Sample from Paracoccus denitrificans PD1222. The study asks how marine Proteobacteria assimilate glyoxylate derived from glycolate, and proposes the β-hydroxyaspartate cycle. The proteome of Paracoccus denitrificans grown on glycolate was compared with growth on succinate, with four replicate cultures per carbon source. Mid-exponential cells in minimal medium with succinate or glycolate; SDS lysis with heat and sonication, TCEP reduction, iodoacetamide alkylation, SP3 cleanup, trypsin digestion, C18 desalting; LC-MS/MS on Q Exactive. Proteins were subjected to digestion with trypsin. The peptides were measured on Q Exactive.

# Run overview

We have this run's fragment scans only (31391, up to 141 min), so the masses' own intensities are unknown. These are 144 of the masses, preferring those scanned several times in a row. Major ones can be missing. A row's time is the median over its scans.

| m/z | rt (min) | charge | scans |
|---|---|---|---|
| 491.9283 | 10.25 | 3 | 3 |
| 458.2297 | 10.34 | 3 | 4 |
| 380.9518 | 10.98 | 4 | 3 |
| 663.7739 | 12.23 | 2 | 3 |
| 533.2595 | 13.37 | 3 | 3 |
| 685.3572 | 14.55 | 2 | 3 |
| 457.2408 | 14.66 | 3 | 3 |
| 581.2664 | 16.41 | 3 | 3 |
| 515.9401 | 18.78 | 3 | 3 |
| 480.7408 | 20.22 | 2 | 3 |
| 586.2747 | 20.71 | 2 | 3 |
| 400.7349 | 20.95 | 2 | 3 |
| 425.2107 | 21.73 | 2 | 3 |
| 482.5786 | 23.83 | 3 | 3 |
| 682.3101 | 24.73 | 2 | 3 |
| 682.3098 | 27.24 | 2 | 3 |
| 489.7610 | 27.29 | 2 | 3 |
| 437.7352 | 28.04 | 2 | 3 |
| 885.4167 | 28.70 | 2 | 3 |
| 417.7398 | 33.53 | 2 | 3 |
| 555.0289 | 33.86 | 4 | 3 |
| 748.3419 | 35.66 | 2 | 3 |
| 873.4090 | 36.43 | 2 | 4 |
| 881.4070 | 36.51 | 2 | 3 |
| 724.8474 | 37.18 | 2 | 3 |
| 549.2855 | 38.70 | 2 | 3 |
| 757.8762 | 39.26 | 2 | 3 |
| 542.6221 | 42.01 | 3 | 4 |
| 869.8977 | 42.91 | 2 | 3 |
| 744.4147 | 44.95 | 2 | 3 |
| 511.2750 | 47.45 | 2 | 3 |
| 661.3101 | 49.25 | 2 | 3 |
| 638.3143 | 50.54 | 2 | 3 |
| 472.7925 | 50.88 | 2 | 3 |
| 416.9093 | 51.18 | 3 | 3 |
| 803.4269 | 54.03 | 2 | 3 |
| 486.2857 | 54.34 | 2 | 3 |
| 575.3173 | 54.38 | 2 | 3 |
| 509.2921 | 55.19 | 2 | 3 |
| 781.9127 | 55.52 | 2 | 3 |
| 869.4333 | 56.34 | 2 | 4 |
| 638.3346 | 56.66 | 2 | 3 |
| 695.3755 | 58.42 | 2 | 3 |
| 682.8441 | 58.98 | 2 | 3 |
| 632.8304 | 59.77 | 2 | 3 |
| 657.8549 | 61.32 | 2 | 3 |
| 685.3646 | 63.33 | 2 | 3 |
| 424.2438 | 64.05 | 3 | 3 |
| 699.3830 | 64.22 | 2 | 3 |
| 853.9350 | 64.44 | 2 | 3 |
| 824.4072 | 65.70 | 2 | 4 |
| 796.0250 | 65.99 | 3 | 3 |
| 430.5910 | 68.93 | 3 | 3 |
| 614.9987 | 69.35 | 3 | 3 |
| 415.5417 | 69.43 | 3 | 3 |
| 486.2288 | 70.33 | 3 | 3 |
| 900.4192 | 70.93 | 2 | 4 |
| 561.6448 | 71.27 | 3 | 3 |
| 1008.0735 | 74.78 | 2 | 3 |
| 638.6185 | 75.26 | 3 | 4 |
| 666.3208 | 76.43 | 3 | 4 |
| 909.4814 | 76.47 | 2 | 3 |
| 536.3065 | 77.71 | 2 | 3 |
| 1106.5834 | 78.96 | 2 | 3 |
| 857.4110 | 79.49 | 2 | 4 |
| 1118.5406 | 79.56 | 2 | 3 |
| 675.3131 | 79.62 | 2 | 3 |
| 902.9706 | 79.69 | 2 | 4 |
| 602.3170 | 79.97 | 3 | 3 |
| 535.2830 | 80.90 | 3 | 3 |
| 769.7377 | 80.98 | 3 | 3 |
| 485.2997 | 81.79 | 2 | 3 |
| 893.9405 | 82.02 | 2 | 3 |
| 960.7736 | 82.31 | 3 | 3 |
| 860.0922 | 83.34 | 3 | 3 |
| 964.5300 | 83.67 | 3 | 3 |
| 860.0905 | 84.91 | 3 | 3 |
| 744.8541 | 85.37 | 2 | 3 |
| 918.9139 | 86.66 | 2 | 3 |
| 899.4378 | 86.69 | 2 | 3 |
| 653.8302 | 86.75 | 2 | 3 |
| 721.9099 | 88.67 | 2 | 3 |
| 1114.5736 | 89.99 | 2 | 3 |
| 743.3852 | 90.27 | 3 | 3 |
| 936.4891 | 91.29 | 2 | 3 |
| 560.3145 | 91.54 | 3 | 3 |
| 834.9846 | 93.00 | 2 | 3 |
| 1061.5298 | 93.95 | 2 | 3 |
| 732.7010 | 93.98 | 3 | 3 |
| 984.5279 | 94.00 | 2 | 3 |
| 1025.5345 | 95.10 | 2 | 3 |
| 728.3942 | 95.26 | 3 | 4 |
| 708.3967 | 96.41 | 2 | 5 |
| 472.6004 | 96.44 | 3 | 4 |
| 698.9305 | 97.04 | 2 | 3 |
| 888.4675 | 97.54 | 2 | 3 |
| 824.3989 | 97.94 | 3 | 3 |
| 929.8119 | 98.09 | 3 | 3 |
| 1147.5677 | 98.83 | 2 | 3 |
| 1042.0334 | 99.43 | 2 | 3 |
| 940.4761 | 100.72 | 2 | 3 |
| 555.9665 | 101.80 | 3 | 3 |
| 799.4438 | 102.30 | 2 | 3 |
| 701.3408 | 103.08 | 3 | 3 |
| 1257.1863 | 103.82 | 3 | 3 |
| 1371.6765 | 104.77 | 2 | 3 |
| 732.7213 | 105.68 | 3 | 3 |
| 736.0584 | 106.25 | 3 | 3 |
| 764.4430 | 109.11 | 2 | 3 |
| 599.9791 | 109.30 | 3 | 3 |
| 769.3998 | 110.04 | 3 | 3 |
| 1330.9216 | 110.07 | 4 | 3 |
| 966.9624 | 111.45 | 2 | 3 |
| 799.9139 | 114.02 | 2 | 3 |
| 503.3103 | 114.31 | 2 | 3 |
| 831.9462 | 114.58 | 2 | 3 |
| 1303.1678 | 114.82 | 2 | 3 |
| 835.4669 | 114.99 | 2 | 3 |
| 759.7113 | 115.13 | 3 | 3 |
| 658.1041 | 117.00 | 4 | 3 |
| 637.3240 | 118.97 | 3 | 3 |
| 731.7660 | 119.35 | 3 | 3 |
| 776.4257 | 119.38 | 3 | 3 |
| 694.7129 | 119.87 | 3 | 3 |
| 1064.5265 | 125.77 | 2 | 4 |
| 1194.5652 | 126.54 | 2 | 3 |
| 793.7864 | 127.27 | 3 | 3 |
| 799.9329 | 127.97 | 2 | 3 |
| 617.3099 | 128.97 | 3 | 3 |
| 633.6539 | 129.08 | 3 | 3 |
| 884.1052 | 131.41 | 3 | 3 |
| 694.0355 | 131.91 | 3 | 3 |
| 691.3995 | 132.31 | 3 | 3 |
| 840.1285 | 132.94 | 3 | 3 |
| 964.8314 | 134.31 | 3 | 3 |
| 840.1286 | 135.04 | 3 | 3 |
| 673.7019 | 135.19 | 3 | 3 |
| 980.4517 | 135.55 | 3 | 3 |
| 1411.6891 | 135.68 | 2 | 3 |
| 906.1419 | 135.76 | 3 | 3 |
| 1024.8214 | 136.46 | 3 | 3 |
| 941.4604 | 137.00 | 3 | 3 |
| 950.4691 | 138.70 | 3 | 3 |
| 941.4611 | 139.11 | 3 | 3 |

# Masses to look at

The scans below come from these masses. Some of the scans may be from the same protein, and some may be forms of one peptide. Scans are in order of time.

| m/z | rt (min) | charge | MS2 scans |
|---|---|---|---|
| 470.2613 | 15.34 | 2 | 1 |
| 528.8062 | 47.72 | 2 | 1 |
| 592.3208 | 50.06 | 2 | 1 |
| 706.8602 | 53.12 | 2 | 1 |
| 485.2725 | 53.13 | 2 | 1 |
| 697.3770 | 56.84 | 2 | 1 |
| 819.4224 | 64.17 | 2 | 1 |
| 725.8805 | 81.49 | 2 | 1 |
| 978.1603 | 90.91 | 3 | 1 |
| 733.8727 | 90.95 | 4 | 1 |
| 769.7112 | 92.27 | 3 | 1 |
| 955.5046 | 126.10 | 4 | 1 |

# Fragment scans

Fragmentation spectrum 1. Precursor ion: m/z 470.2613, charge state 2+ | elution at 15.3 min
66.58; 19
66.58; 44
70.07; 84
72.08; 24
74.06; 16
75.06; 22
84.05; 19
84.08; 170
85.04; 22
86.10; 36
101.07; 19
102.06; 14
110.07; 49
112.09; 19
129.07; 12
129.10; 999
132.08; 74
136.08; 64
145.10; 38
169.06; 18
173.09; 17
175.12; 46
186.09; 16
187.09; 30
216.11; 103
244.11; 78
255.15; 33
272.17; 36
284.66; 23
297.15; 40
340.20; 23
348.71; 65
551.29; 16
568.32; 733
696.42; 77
Ion assignments: y1 +R at 175.12, y2 +P at 272.17, y5 +PAQ at 568.32, y5++ at 284.66, y6 +K at 696.42, y6++ at 348.71, b2 +GW at 244.11, y2-NH3 at 255.15, y5-NH3 at 551.29, y6-NH3++ at 340.20, a2 at 216.11, int(PAQ) at 297.15, imm P at 70.07, imm Q-NH3 at 84.05, imm K-NH3 at 84.08, imm Q at 101.07, imm R-NH3 at 112.09
Top candidate: GWKPAQPR (very high)
From: Dihydroxy-acid dehydratase (ilvD, A1B673)

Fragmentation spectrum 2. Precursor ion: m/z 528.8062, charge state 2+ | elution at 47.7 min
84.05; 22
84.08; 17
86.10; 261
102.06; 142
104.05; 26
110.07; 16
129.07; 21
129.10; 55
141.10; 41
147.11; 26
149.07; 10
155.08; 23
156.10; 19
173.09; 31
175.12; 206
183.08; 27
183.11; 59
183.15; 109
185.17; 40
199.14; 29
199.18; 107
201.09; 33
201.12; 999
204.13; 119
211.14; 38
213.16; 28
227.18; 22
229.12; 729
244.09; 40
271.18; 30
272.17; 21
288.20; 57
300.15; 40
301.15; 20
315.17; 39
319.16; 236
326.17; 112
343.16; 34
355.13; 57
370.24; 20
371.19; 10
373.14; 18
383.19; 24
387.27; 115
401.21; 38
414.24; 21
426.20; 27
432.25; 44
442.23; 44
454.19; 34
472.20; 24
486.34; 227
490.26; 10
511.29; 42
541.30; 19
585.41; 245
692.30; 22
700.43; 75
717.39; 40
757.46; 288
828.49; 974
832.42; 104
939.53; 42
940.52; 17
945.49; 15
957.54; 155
Ion assignments: y1 +R at 175.12, y2 +I at 288.20, y3 +V at 387.27, y4 +V at 486.34, y5 +V at 585.41, y6 +D at 700.43, y7 +G at 757.46, y8 +A at 828.49, y9 +E at 957.54, b2 +VE at 229.12, b3 +A at 300.15, b5 +GD at 472.20, y2-NH3 at 271.18, y3-NH3 at 370.24, y9-H2O at 939.53, b5-H2O at 454.19, a2 at 201.12, int(AG) at 129.07, int(EA-CO) at 173.09, int(EA-H2O) at 183.08, int(VI-CO) at 185.17, int(VV) at 199.14, int(EA) at 201.09, int(VI) at 213.16, int(AGD) at 244.09, int(AGDV) at 343.16, int(GDVV) at 371.19, int(EAGD) at 373.14, imm E-H2O at 84.05, imm L/I at 86.10, imm E at 102.06
Top candidate: VEAGDVVVIR (very high)
From: Dihydroxy-acid dehydratase (ilvD, A1B673)

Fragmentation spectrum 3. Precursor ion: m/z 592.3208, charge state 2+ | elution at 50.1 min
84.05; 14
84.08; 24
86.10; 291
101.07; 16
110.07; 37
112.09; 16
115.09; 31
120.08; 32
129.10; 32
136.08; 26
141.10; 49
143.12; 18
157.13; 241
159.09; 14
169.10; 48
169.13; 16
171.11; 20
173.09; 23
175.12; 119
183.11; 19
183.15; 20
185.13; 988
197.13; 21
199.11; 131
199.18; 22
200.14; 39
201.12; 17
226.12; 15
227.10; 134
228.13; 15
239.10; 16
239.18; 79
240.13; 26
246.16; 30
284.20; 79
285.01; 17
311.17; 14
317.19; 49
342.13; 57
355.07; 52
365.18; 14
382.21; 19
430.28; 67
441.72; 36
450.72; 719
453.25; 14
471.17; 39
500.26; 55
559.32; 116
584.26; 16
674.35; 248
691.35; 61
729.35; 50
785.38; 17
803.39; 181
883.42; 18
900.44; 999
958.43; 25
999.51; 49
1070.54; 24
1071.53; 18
Ion assignments: y1 +R at 175.12, y2 +A at 246.16, y3 +A at 317.19, y4 +L at 430.28, y5 +E at 559.32, y6 +D at 674.35, y7 +E at 803.39, y8 +P at 900.44, y8++ at 450.72, y9 +V at 999.51, y9++ at 500.26, y10 +A at 1070.54, b2 +LA at 185.13, b3 +V at 284.20, y7-H2O at 785.38, y8-NH3 at 883.42, y8-H2O++ at 441.72, a2 at 157.13, int(AV-CO) at 143.12, int(VP-CO) at 169.13, int(AV) at 171.11, int(VP) at 197.13, int(PE-CO) at 199.11, int(PE) at 227.10, int(PED) at 342.13, int(PEDE) at 471.17, int(PEDEL) at 584.26, imm E-H2O at 84.05, imm L/I at 86.10, imm R-NH3 at 112.09
Top candidate: LAVPEDELAAR (very high)
From: Dihydroxy-acid dehydratase (ilvD, A1B673)

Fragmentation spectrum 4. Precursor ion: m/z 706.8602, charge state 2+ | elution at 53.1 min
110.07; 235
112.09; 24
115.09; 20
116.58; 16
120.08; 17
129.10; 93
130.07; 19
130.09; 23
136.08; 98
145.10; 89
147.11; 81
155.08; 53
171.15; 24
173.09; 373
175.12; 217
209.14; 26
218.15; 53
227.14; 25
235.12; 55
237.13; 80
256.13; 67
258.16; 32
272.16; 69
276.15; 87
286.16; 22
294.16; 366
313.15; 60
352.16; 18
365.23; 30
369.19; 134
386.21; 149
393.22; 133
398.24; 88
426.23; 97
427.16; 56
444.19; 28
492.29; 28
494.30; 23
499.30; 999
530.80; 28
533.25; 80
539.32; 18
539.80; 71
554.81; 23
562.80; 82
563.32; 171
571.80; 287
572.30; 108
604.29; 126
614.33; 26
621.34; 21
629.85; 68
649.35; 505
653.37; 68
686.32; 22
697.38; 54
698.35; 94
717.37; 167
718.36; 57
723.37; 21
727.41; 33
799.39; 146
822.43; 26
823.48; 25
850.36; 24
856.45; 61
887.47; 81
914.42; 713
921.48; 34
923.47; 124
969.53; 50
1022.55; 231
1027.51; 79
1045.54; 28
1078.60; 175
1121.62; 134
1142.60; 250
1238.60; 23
Ion assignments: y1 +R at 175.12, y3 +PN at 386.21, y4 +I at 499.30, y5 +D at 614.33, y6 +I at 727.41, y7 +E at 856.45, y9++ +RI at 563.32, y11++ +GD at 649.35, b4 at 444.19, b7 +IEI at 799.39, b8 +D at 914.42, b9 +I at 1027.51, b11 +PN at 1238.60, y3-NH3 at 369.19, y9-NH3++ at 554.81, b4-NH3 at 427.16, parent-NH3++ at 698.35, imm R-NH3 at 112.09
Top candidate: DGDRIEIDIPNR (very high)
From: Dihydroxy-acid dehydratase (ilvD, A1B673)
Probable second peptide in the scan: TAVPGTGIIAGGPM[+15.9949]R/2 at m/z 707.38, with b2 at 173.09, b3 at 272.16, b5 at 426.23, y5 at 533.25, y6 at 604.29, y7 at 717.37, y9 at 887.47, y11 at 1045.54, y12 at 1142.60

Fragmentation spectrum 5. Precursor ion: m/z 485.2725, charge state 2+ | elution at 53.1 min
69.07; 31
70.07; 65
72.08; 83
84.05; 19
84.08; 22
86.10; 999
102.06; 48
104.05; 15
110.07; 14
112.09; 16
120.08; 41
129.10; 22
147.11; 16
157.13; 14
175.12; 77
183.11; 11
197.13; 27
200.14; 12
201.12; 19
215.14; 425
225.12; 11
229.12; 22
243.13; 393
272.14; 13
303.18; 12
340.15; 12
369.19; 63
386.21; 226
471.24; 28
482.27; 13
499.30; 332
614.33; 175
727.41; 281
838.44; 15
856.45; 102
Against scan 4, the neutral mass is about 443.18 Da lighter. The peaks in common include scan 4's y1, y3, y4, y5, y6 and y7. Moved by the same mass: scan 4's b8 to 471.24 (b4 here).
Ion assignments: y1 +R at 175.12, y3 +PN at 386.21, y4 +I at 499.30, y5 +D at 614.33, y6 +I at 727.41, y7 +E at 856.45, b2 +IE at 243.13, b4 +ID at 471.24, y2-NH3 at 272.14, y3-NH3 at 369.19, y4-NH3 at 482.27, y7-H2O at 838.44, b2-H2O at 225.12, a2 at 215.14, int(ID-CO) at 201.12, int(ID) at 229.12, imm P at 70.07, imm E-H2O at 84.05, imm L/I at 86.10, imm E at 102.06, imm R-NH3 at 112.09
Top candidate: IEIDIPNR (very high)
From: Dihydroxy-acid dehydratase (ilvD, A1B673)

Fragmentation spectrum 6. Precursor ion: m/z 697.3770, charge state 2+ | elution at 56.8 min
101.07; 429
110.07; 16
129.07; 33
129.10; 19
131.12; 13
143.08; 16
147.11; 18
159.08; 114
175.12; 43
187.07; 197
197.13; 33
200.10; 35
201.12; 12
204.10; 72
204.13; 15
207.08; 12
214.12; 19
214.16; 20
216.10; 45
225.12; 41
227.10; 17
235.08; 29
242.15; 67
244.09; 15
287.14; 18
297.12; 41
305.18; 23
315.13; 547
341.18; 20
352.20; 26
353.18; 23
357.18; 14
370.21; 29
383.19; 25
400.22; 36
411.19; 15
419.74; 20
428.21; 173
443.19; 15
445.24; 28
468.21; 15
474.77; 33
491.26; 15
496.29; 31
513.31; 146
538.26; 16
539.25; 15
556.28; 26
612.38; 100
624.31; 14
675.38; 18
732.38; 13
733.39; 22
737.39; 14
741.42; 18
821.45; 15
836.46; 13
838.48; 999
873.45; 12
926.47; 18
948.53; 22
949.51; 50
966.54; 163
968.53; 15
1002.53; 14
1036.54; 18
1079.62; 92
Ion assignments: y1 +R at 175.12, y5 at 513.31, y6 +V at 612.38, y7 +E at 741.42, y8 +P at 838.48, y8++ at 419.74, y9 +Q at 966.54, y10 +L at 1079.62, b2 +DA at 187.07, b3 +Q at 315.13, b4 +L at 428.21, y5-NH3 at 496.29, y8-NH3 at 821.45, y9-H2O at 948.53, y9-NH3 at 949.51, y9-H2O++ at 474.77, b3-H2O at 297.12, b4-NH3 at 411.19, b5-H2O at 538.26, b5-NH3 at 539.25, a2 at 159.08, a3 at 287.14, a4 at 400.22, int(GA) at 129.07, int(VP) at 197.13, int(AQ) at 200.10, int(QL-CO) at 214.16, int(PE) at 227.10, int(QL) at 242.15, int(QLQ) at 370.21, imm Q at 101.07
Top candidate: DAQLQPEVPLGAR (very high)
From: Yip1 domain-containing protein (Pden_3968, A1B940)

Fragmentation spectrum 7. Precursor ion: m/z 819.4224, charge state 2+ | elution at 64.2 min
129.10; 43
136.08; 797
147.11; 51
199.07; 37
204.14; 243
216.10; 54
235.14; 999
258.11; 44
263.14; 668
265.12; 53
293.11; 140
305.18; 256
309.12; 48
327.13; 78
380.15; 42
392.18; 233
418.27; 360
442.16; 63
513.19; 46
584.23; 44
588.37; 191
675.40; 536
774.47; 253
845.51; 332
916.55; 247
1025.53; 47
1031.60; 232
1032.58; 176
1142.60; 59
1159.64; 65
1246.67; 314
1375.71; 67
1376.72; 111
Ion assignments: y1 +K at 147.11, y2 +G at 204.14, y3 +T at 305.18, y4 +L at 418.27, y6 +GI at 588.37, y7 +S at 675.40, y8 +V at 774.47, y9 +A at 845.51, y10 +A at 916.55, y12 +QD at 1159.64, y13 +S at 1246.67, y14 +E at 1375.71, b2 +VY at 263.14, b3 +E at 392.18, y1-H2O at 129.10, y12-NH3 at 1142.60, a2 at 235.14, int(SQ) at 216.10, int(DAA) at 258.11, int(YE-CO) at 265.12, int(YE) at 293.11, int(YES) at 380.15, imm Y at 136.08, y14 isotope at 1376.72
Top candidate: VYESQDAAVSGILTGK (very high)
From: Dihydroxy-acid dehydratase (ilvD, A1B673)

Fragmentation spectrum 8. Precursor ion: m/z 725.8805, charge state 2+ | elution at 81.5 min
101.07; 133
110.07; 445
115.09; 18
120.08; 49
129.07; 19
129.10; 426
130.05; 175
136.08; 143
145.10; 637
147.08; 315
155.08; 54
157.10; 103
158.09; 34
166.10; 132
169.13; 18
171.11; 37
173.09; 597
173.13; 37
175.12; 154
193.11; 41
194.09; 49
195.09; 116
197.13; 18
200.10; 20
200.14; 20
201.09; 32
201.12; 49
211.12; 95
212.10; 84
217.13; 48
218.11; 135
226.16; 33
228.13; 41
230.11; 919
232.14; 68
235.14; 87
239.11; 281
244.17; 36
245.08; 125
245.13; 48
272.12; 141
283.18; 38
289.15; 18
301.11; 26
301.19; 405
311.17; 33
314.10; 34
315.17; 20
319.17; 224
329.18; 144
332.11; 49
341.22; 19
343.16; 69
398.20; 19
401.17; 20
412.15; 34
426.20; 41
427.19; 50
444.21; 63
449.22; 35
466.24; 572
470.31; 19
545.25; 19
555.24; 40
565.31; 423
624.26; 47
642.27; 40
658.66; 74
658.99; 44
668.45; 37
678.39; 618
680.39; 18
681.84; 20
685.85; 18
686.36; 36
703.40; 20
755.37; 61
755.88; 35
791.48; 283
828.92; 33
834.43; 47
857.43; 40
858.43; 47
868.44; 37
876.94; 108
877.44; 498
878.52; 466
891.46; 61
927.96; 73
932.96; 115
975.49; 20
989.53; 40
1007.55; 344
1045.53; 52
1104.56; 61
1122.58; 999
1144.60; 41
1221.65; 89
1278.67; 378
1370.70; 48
Ion assignments: y1 +R at 175.12, y2 +G at 232.14, y3 +S at 319.17, y4 +F at 466.24, y5 +V at 565.31, y6 +L at 678.39, y7 +I at 791.48, y8 +S at 878.52, y9 +E at 1007.55, y10 +D at 1122.58, y11 +V at 1221.65, y12 +G at 1278.67, b2 +TA at 173.09, b3 +G at 230.11, b4 +V at 329.18, b5 +D at 444.21, y1-NH3 at 158.09, y4-NH3 at 449.22, b2-H2O at 155.08, b3-H2O at 212.10, b4-H2O at 311.17, b5-H2O at 426.20, b6-H2O at 555.24, b7-H2O at 642.27, b9-H2O at 868.44, a2 at 145.10, a4 at 301.19, int(AG-CO) at 101.07, int(AG) at 129.07, int(GV-CO) at 129.10, int(GV) at 157.10, int(SI-CO) at 173.13, int(SI) at 201.12, int(AGV) at 228.13, int(DE) at 245.08, int(GVD) at 272.12, int(DES-H2O) at 314.10, int(DES) at 332.11, int(AGVD) at 343.16, int(GVDE) at 401.17, imm F at 120.08
Top candidate: TAGVDESILVFSGR (very high)
From: Dihydroxy-acid dehydratase (ilvD, A1B673)
Probable second peptide in the scan: KVSISSTMGPGVSLDLGSTAAAQ/3 at m/z 726.38, with y1 at 147.08, y2 at 218.11, y3 at 289.15, b7 at 703.40, b9 at 891.46, b12 at 1144.60

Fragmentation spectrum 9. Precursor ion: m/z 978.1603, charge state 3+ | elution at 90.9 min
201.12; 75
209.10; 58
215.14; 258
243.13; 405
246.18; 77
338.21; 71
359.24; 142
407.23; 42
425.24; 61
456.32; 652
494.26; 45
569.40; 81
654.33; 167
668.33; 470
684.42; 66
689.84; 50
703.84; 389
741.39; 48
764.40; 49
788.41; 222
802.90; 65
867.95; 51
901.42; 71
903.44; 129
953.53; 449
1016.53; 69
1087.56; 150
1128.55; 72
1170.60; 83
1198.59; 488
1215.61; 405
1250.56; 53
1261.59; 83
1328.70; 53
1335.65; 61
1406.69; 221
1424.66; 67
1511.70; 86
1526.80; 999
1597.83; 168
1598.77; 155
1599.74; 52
Ion assignments: y3 +IAR at 359.24, y6 +QWD at 788.41, y7 +D at 903.44, y8 +I at 1016.53, y9 +A at 1087.56, y11 +GA at 1215.61, y12 +I at 1328.70, y14 +PT at 1526.80, y15 +A at 1597.83, y16++ +H at 867.95, b7 at 741.39, b8 +C[+57.0215] at 901.42, b11 +PTV at 1198.59, b12 +H at 1335.65, b12++ at 668.33, b13 +A at 1406.69, b13++ at 703.84, b15++ +PT at 802.90, b22-NH3++ at 1128.55, a11 at 1170.60, int(TV) at 201.12, int(HA) at 209.10, int(TI) at 215.14
Top candidate: AGLIDRDC[+57.0215]PTVHAPTIGAAIDQWDIAR (high)
From: Dihydroxy-acid dehydratase (ilvD, A1B673)

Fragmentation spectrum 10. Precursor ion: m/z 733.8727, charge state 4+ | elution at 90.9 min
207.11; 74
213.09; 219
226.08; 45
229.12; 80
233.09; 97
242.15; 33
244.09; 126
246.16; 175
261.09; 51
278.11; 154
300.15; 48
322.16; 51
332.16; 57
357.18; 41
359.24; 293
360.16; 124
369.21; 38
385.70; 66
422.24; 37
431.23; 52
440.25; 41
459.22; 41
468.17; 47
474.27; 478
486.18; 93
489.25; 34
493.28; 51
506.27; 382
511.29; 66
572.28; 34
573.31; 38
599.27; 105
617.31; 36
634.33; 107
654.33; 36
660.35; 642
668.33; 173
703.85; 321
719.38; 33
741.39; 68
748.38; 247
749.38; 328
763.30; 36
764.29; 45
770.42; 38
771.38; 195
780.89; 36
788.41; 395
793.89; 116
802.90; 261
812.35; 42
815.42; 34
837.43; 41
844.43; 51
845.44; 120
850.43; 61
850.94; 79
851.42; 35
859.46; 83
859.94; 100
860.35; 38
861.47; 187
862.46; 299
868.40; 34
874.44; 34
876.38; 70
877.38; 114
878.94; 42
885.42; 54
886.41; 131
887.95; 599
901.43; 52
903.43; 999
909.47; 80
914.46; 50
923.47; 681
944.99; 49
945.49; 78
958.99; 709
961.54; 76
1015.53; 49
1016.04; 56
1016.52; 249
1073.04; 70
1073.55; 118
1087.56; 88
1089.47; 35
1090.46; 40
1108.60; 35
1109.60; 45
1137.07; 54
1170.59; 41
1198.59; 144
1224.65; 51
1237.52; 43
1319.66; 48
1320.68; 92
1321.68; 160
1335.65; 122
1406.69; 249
The same neutral mass as scan 9, at another charge and at about the same time. The peaks in common include scan 9's b13, b13++, b15++, y3, y6, y7, y8 and y9.
Ion assignments: y2 +AR at 246.16, y3 +I at 359.24, y4 +D at 474.27, y5 +W at 660.35, y6 +Q at 788.41, y7 +D at 903.43, y8 +I at 1016.52, y9 +A at 1087.56, b3 +AGL at 242.15, b7 at 741.39, b8 +C[+57.0215] at 901.43, b11 +PTV at 1198.59, b12 +H at 1335.65, b12++ at 668.33, b13 +A at 1406.69, b13++ at 703.85, b15++ +PT at 802.90, b17++ +IG at 887.95, b18++ +A at 923.47, b19++ +A at 958.99, b20++ +I at 1015.53, b21++ +D at 1073.04, b22++ +Q at 1137.07, y5-NH3++ at 322.16, y6-NH3 at 771.38, y6-H2O++ at 385.70, y7-H2O at 885.42, y7-NH3 at 886.41, b15-H2O++ at 793.89, b16-H2O++ at 850.43, b17-H2O++ at 878.94, b18-H2O++ at 914.46, a11 at 1170.59, int(DQ) at 244.09, int(AID) at 300.15, int(IDQ) at 357.18, int(PTIG) at 369.21, int(PTIGA) at 440.25, int(PTIGAA) at 511.29, b16-H2O++ isotope at 850.94, b21++ isotope at 1073.55
Top candidate: AGLIDRDC[+57.0215]PTVHAPTIGAAIDQWDIAR (very high)
From: Dihydroxy-acid dehydratase (ilvD, A1B673)
Probable second peptide in the scan: YNPDGSEIPDFVLNQPAYR/3 at m/z 732.35, with b2 at 278.11, y4 at 506.27, y5 at 634.33, y6 at 748.38, b8 at 876.38

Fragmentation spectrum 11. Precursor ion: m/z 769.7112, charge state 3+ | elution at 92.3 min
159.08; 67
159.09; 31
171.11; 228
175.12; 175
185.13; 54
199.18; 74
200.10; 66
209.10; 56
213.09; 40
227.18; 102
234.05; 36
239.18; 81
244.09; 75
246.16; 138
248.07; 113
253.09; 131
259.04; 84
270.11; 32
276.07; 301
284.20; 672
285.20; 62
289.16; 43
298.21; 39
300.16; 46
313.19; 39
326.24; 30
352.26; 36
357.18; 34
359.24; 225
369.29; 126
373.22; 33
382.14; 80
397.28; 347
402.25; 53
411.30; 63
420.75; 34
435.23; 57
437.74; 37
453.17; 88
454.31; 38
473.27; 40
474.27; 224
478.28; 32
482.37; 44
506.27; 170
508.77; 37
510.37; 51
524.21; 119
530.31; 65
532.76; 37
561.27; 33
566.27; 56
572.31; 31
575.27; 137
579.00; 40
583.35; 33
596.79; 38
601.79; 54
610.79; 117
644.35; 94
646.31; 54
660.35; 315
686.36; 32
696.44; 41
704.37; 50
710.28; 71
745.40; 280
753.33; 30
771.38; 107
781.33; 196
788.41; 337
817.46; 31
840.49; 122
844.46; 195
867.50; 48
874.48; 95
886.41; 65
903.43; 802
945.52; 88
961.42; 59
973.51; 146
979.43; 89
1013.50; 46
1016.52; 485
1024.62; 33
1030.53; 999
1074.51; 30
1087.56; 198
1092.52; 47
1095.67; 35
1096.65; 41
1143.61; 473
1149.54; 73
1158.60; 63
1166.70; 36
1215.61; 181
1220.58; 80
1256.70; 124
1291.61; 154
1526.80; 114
Relative to scan 9, the neutral mass is about 625.35 Da lighter. The peaks in common include that scan's y3, y6, y7, y8, y9, y11 and y14. Shifted by that mass: that scan's b8 to 276.07 (b2 here), b13 to 781.33 (b7 here).
Ion assignments: y1 +R at 175.12, y2 +A at 246.16, y3 +I at 359.24, y4 +D at 474.27, y5 +W at 660.35, y6 +Q at 788.41, y7 +D at 903.43, y8 +I at 1016.52, y9 +A at 1087.56, y10 +A at 1158.60, y11 +G at 1215.61, y14 +PTI at 1526.80, b2 +DC[+57.0215] at 276.07, b7 at 781.33, b9 +PT at 979.43, b10 +I at 1092.52, b11 +G at 1149.54, b11++ at 575.27, b12 +A at 1220.58, b12++ at 610.79, b13 +A at 1291.61, b13++ at 646.31, y6-NH3 at 771.38, y7-NH3 at 886.41, b9-H2O at 961.42, b10-H2O at 1074.51, b11-H2O++ at 566.27, b12-H2O++ at 601.79, a2 at 248.07, int(AI) at 185.13, int(GAA) at 200.10, int(HA) at 209.10, int(DQ) at 244.09, int(AID) at 300.16, int(IGAA) at 313.19, int(IDQ) at 357.18, int(PTVH) at 435.23, int(PTVHA) at 506.27, imm W at 159.09
Top candidate: DC[+57.0215]PTVHAPTIGAAIDQWDIAR (very high)
From: Dihydroxy-acid dehydratase (ilvD, A1B673)
Probable second peptide in the scan: AVLLLGEVTNGALNR/2 at m/z 770.45, with b2 at 171.11, b3 at 284.20, y2 at 289.16, b4 at 397.28, y3 at 402.25, b5 at 510.37, y5 at 530.31, y6 at 644.35, y7 at 745.40, y8 at 844.46, y9 at 973.51, y10 at 1030.53, y11 at 1143.61, y12 at 1256.70

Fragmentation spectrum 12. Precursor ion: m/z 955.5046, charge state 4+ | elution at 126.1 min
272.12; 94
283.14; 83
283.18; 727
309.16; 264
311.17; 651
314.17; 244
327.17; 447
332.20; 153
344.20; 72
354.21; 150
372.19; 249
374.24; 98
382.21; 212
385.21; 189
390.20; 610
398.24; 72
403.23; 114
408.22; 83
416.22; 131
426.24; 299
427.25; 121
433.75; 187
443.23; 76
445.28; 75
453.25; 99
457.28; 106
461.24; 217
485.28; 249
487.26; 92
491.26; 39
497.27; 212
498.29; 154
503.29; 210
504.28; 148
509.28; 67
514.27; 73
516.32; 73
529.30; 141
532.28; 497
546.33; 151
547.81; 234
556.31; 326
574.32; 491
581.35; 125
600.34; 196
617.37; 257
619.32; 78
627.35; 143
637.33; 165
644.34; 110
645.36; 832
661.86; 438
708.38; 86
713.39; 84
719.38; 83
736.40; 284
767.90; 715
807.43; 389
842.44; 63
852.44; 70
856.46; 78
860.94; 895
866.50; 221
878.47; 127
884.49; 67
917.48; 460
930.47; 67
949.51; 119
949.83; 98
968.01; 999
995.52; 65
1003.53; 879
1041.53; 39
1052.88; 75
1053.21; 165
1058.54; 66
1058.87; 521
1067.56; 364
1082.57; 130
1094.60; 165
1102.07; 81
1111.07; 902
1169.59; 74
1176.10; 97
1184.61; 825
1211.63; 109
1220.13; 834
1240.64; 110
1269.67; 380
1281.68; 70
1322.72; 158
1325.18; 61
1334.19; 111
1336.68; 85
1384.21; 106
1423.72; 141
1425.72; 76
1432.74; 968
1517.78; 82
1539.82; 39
Ion assignments: y5 at 581.35, y7 +RE at 866.50, y7++ at 433.75, y8++ +D at 491.26, y9++ +L at 547.81, y11 +LD at 1322.72, y11++ at 661.86, y12++ +D at 719.38, y13++ +P at 767.90, y14++ +W at 860.94, y15++ +L at 917.48, y16++ +T at 968.01, y17++ +A at 1003.53, y18++ +Q at 1067.56, y19++ +S at 1111.07, y20++ +F at 1184.61, y21++ +A at 1220.13, y22++ +V at 1269.67, y24++ +TQ at 1384.21, y25++ +P at 1432.74, y30+++ at 1082.57, b3 +ELF at 390.20, b4 +L at 503.29, b5 +A at 574.32, b6 +A at 645.36, b9 +PGG at 856.46, b13 at 1281.68, y13-NH3 at 1517.78, y14-NH3++ at 852.44, y18-H2O++ at 1058.54, y19-H2O++ at 1102.07, y20-NH3++ at 1176.10, y23-NH3++ at 1325.18, y25-H2O++ at 1423.72, b3-H2O at 372.19, b4-H2O at 485.28, b5-H2O at 556.31, b6-H2O at 627.35, a5 at 546.33, a6 at 617.37, int(APGG) at 283.14, int(PTQ-H2O) at 309.16, int(PGGV) at 311.17, int(PTQ) at 327.17, int(FLA) at 332.20, int(LFL) at 374.24, int(FLAA) at 403.23, int(PGGVP) at 408.22, int(VPTQ) at 426.24, int(LFLA) at 445.28, int(PTQVA) at 497.27, int(PGGVPT) at 509.28, int(PTQVAF) at 644.34
Top candidate: ELFLAAPGGVPTQVAFSQATLWPDLDLDREHGVIR (very high)
From: Dihydroxy-acid dehydratase (ilvD, A1B673)

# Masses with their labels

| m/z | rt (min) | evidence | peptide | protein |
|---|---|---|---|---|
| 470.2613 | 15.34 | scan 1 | GWKPAQPR | ilvD |
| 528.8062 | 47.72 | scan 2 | VEAGDVVVIR | ilvD |
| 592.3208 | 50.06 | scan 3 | LAVPEDELAAR | ilvD |
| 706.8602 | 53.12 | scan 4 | DGDRIEIDIPNR | ilvD |
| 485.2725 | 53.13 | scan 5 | IEIDIPNR | ilvD |
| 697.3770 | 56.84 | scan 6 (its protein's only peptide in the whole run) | DAQLQPEVPLGAR | Yip1 domain-containing protein (A1B940) (rests on one peptide) |
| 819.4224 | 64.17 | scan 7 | VYESQDAAVSGILTGK | ilvD |
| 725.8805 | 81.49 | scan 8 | TAGVDESILVFSGR | ilvD |
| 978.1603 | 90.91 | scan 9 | AGLIDRDC[+57.0215]PTVHAPTIGAAIDQWDIAR | ilvD |
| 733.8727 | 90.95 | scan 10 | AGLIDRDC[+57.0215]PTVHAPTIGAAIDQWDIAR | ilvD |
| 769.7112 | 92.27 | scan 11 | DC[+57.0215]PTVHAPTIGAAIDQWDIAR | ilvD |
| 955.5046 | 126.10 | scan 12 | ELFLAAPGGVPTQVAFSQATLWPDLDLDREHGVIR | ilvD |

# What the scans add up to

- Scans 1, 2, 3, 4, 5, 7, 8, 9, 10, 11 and 12: 10 peptides of Dihydroxy-acid dehydratase (ilvD, A1B673). These scans cover residues 343-369, 377-411, 439-452, 455-480, 544-555, 559-569 and 577-584 of its 612 residues.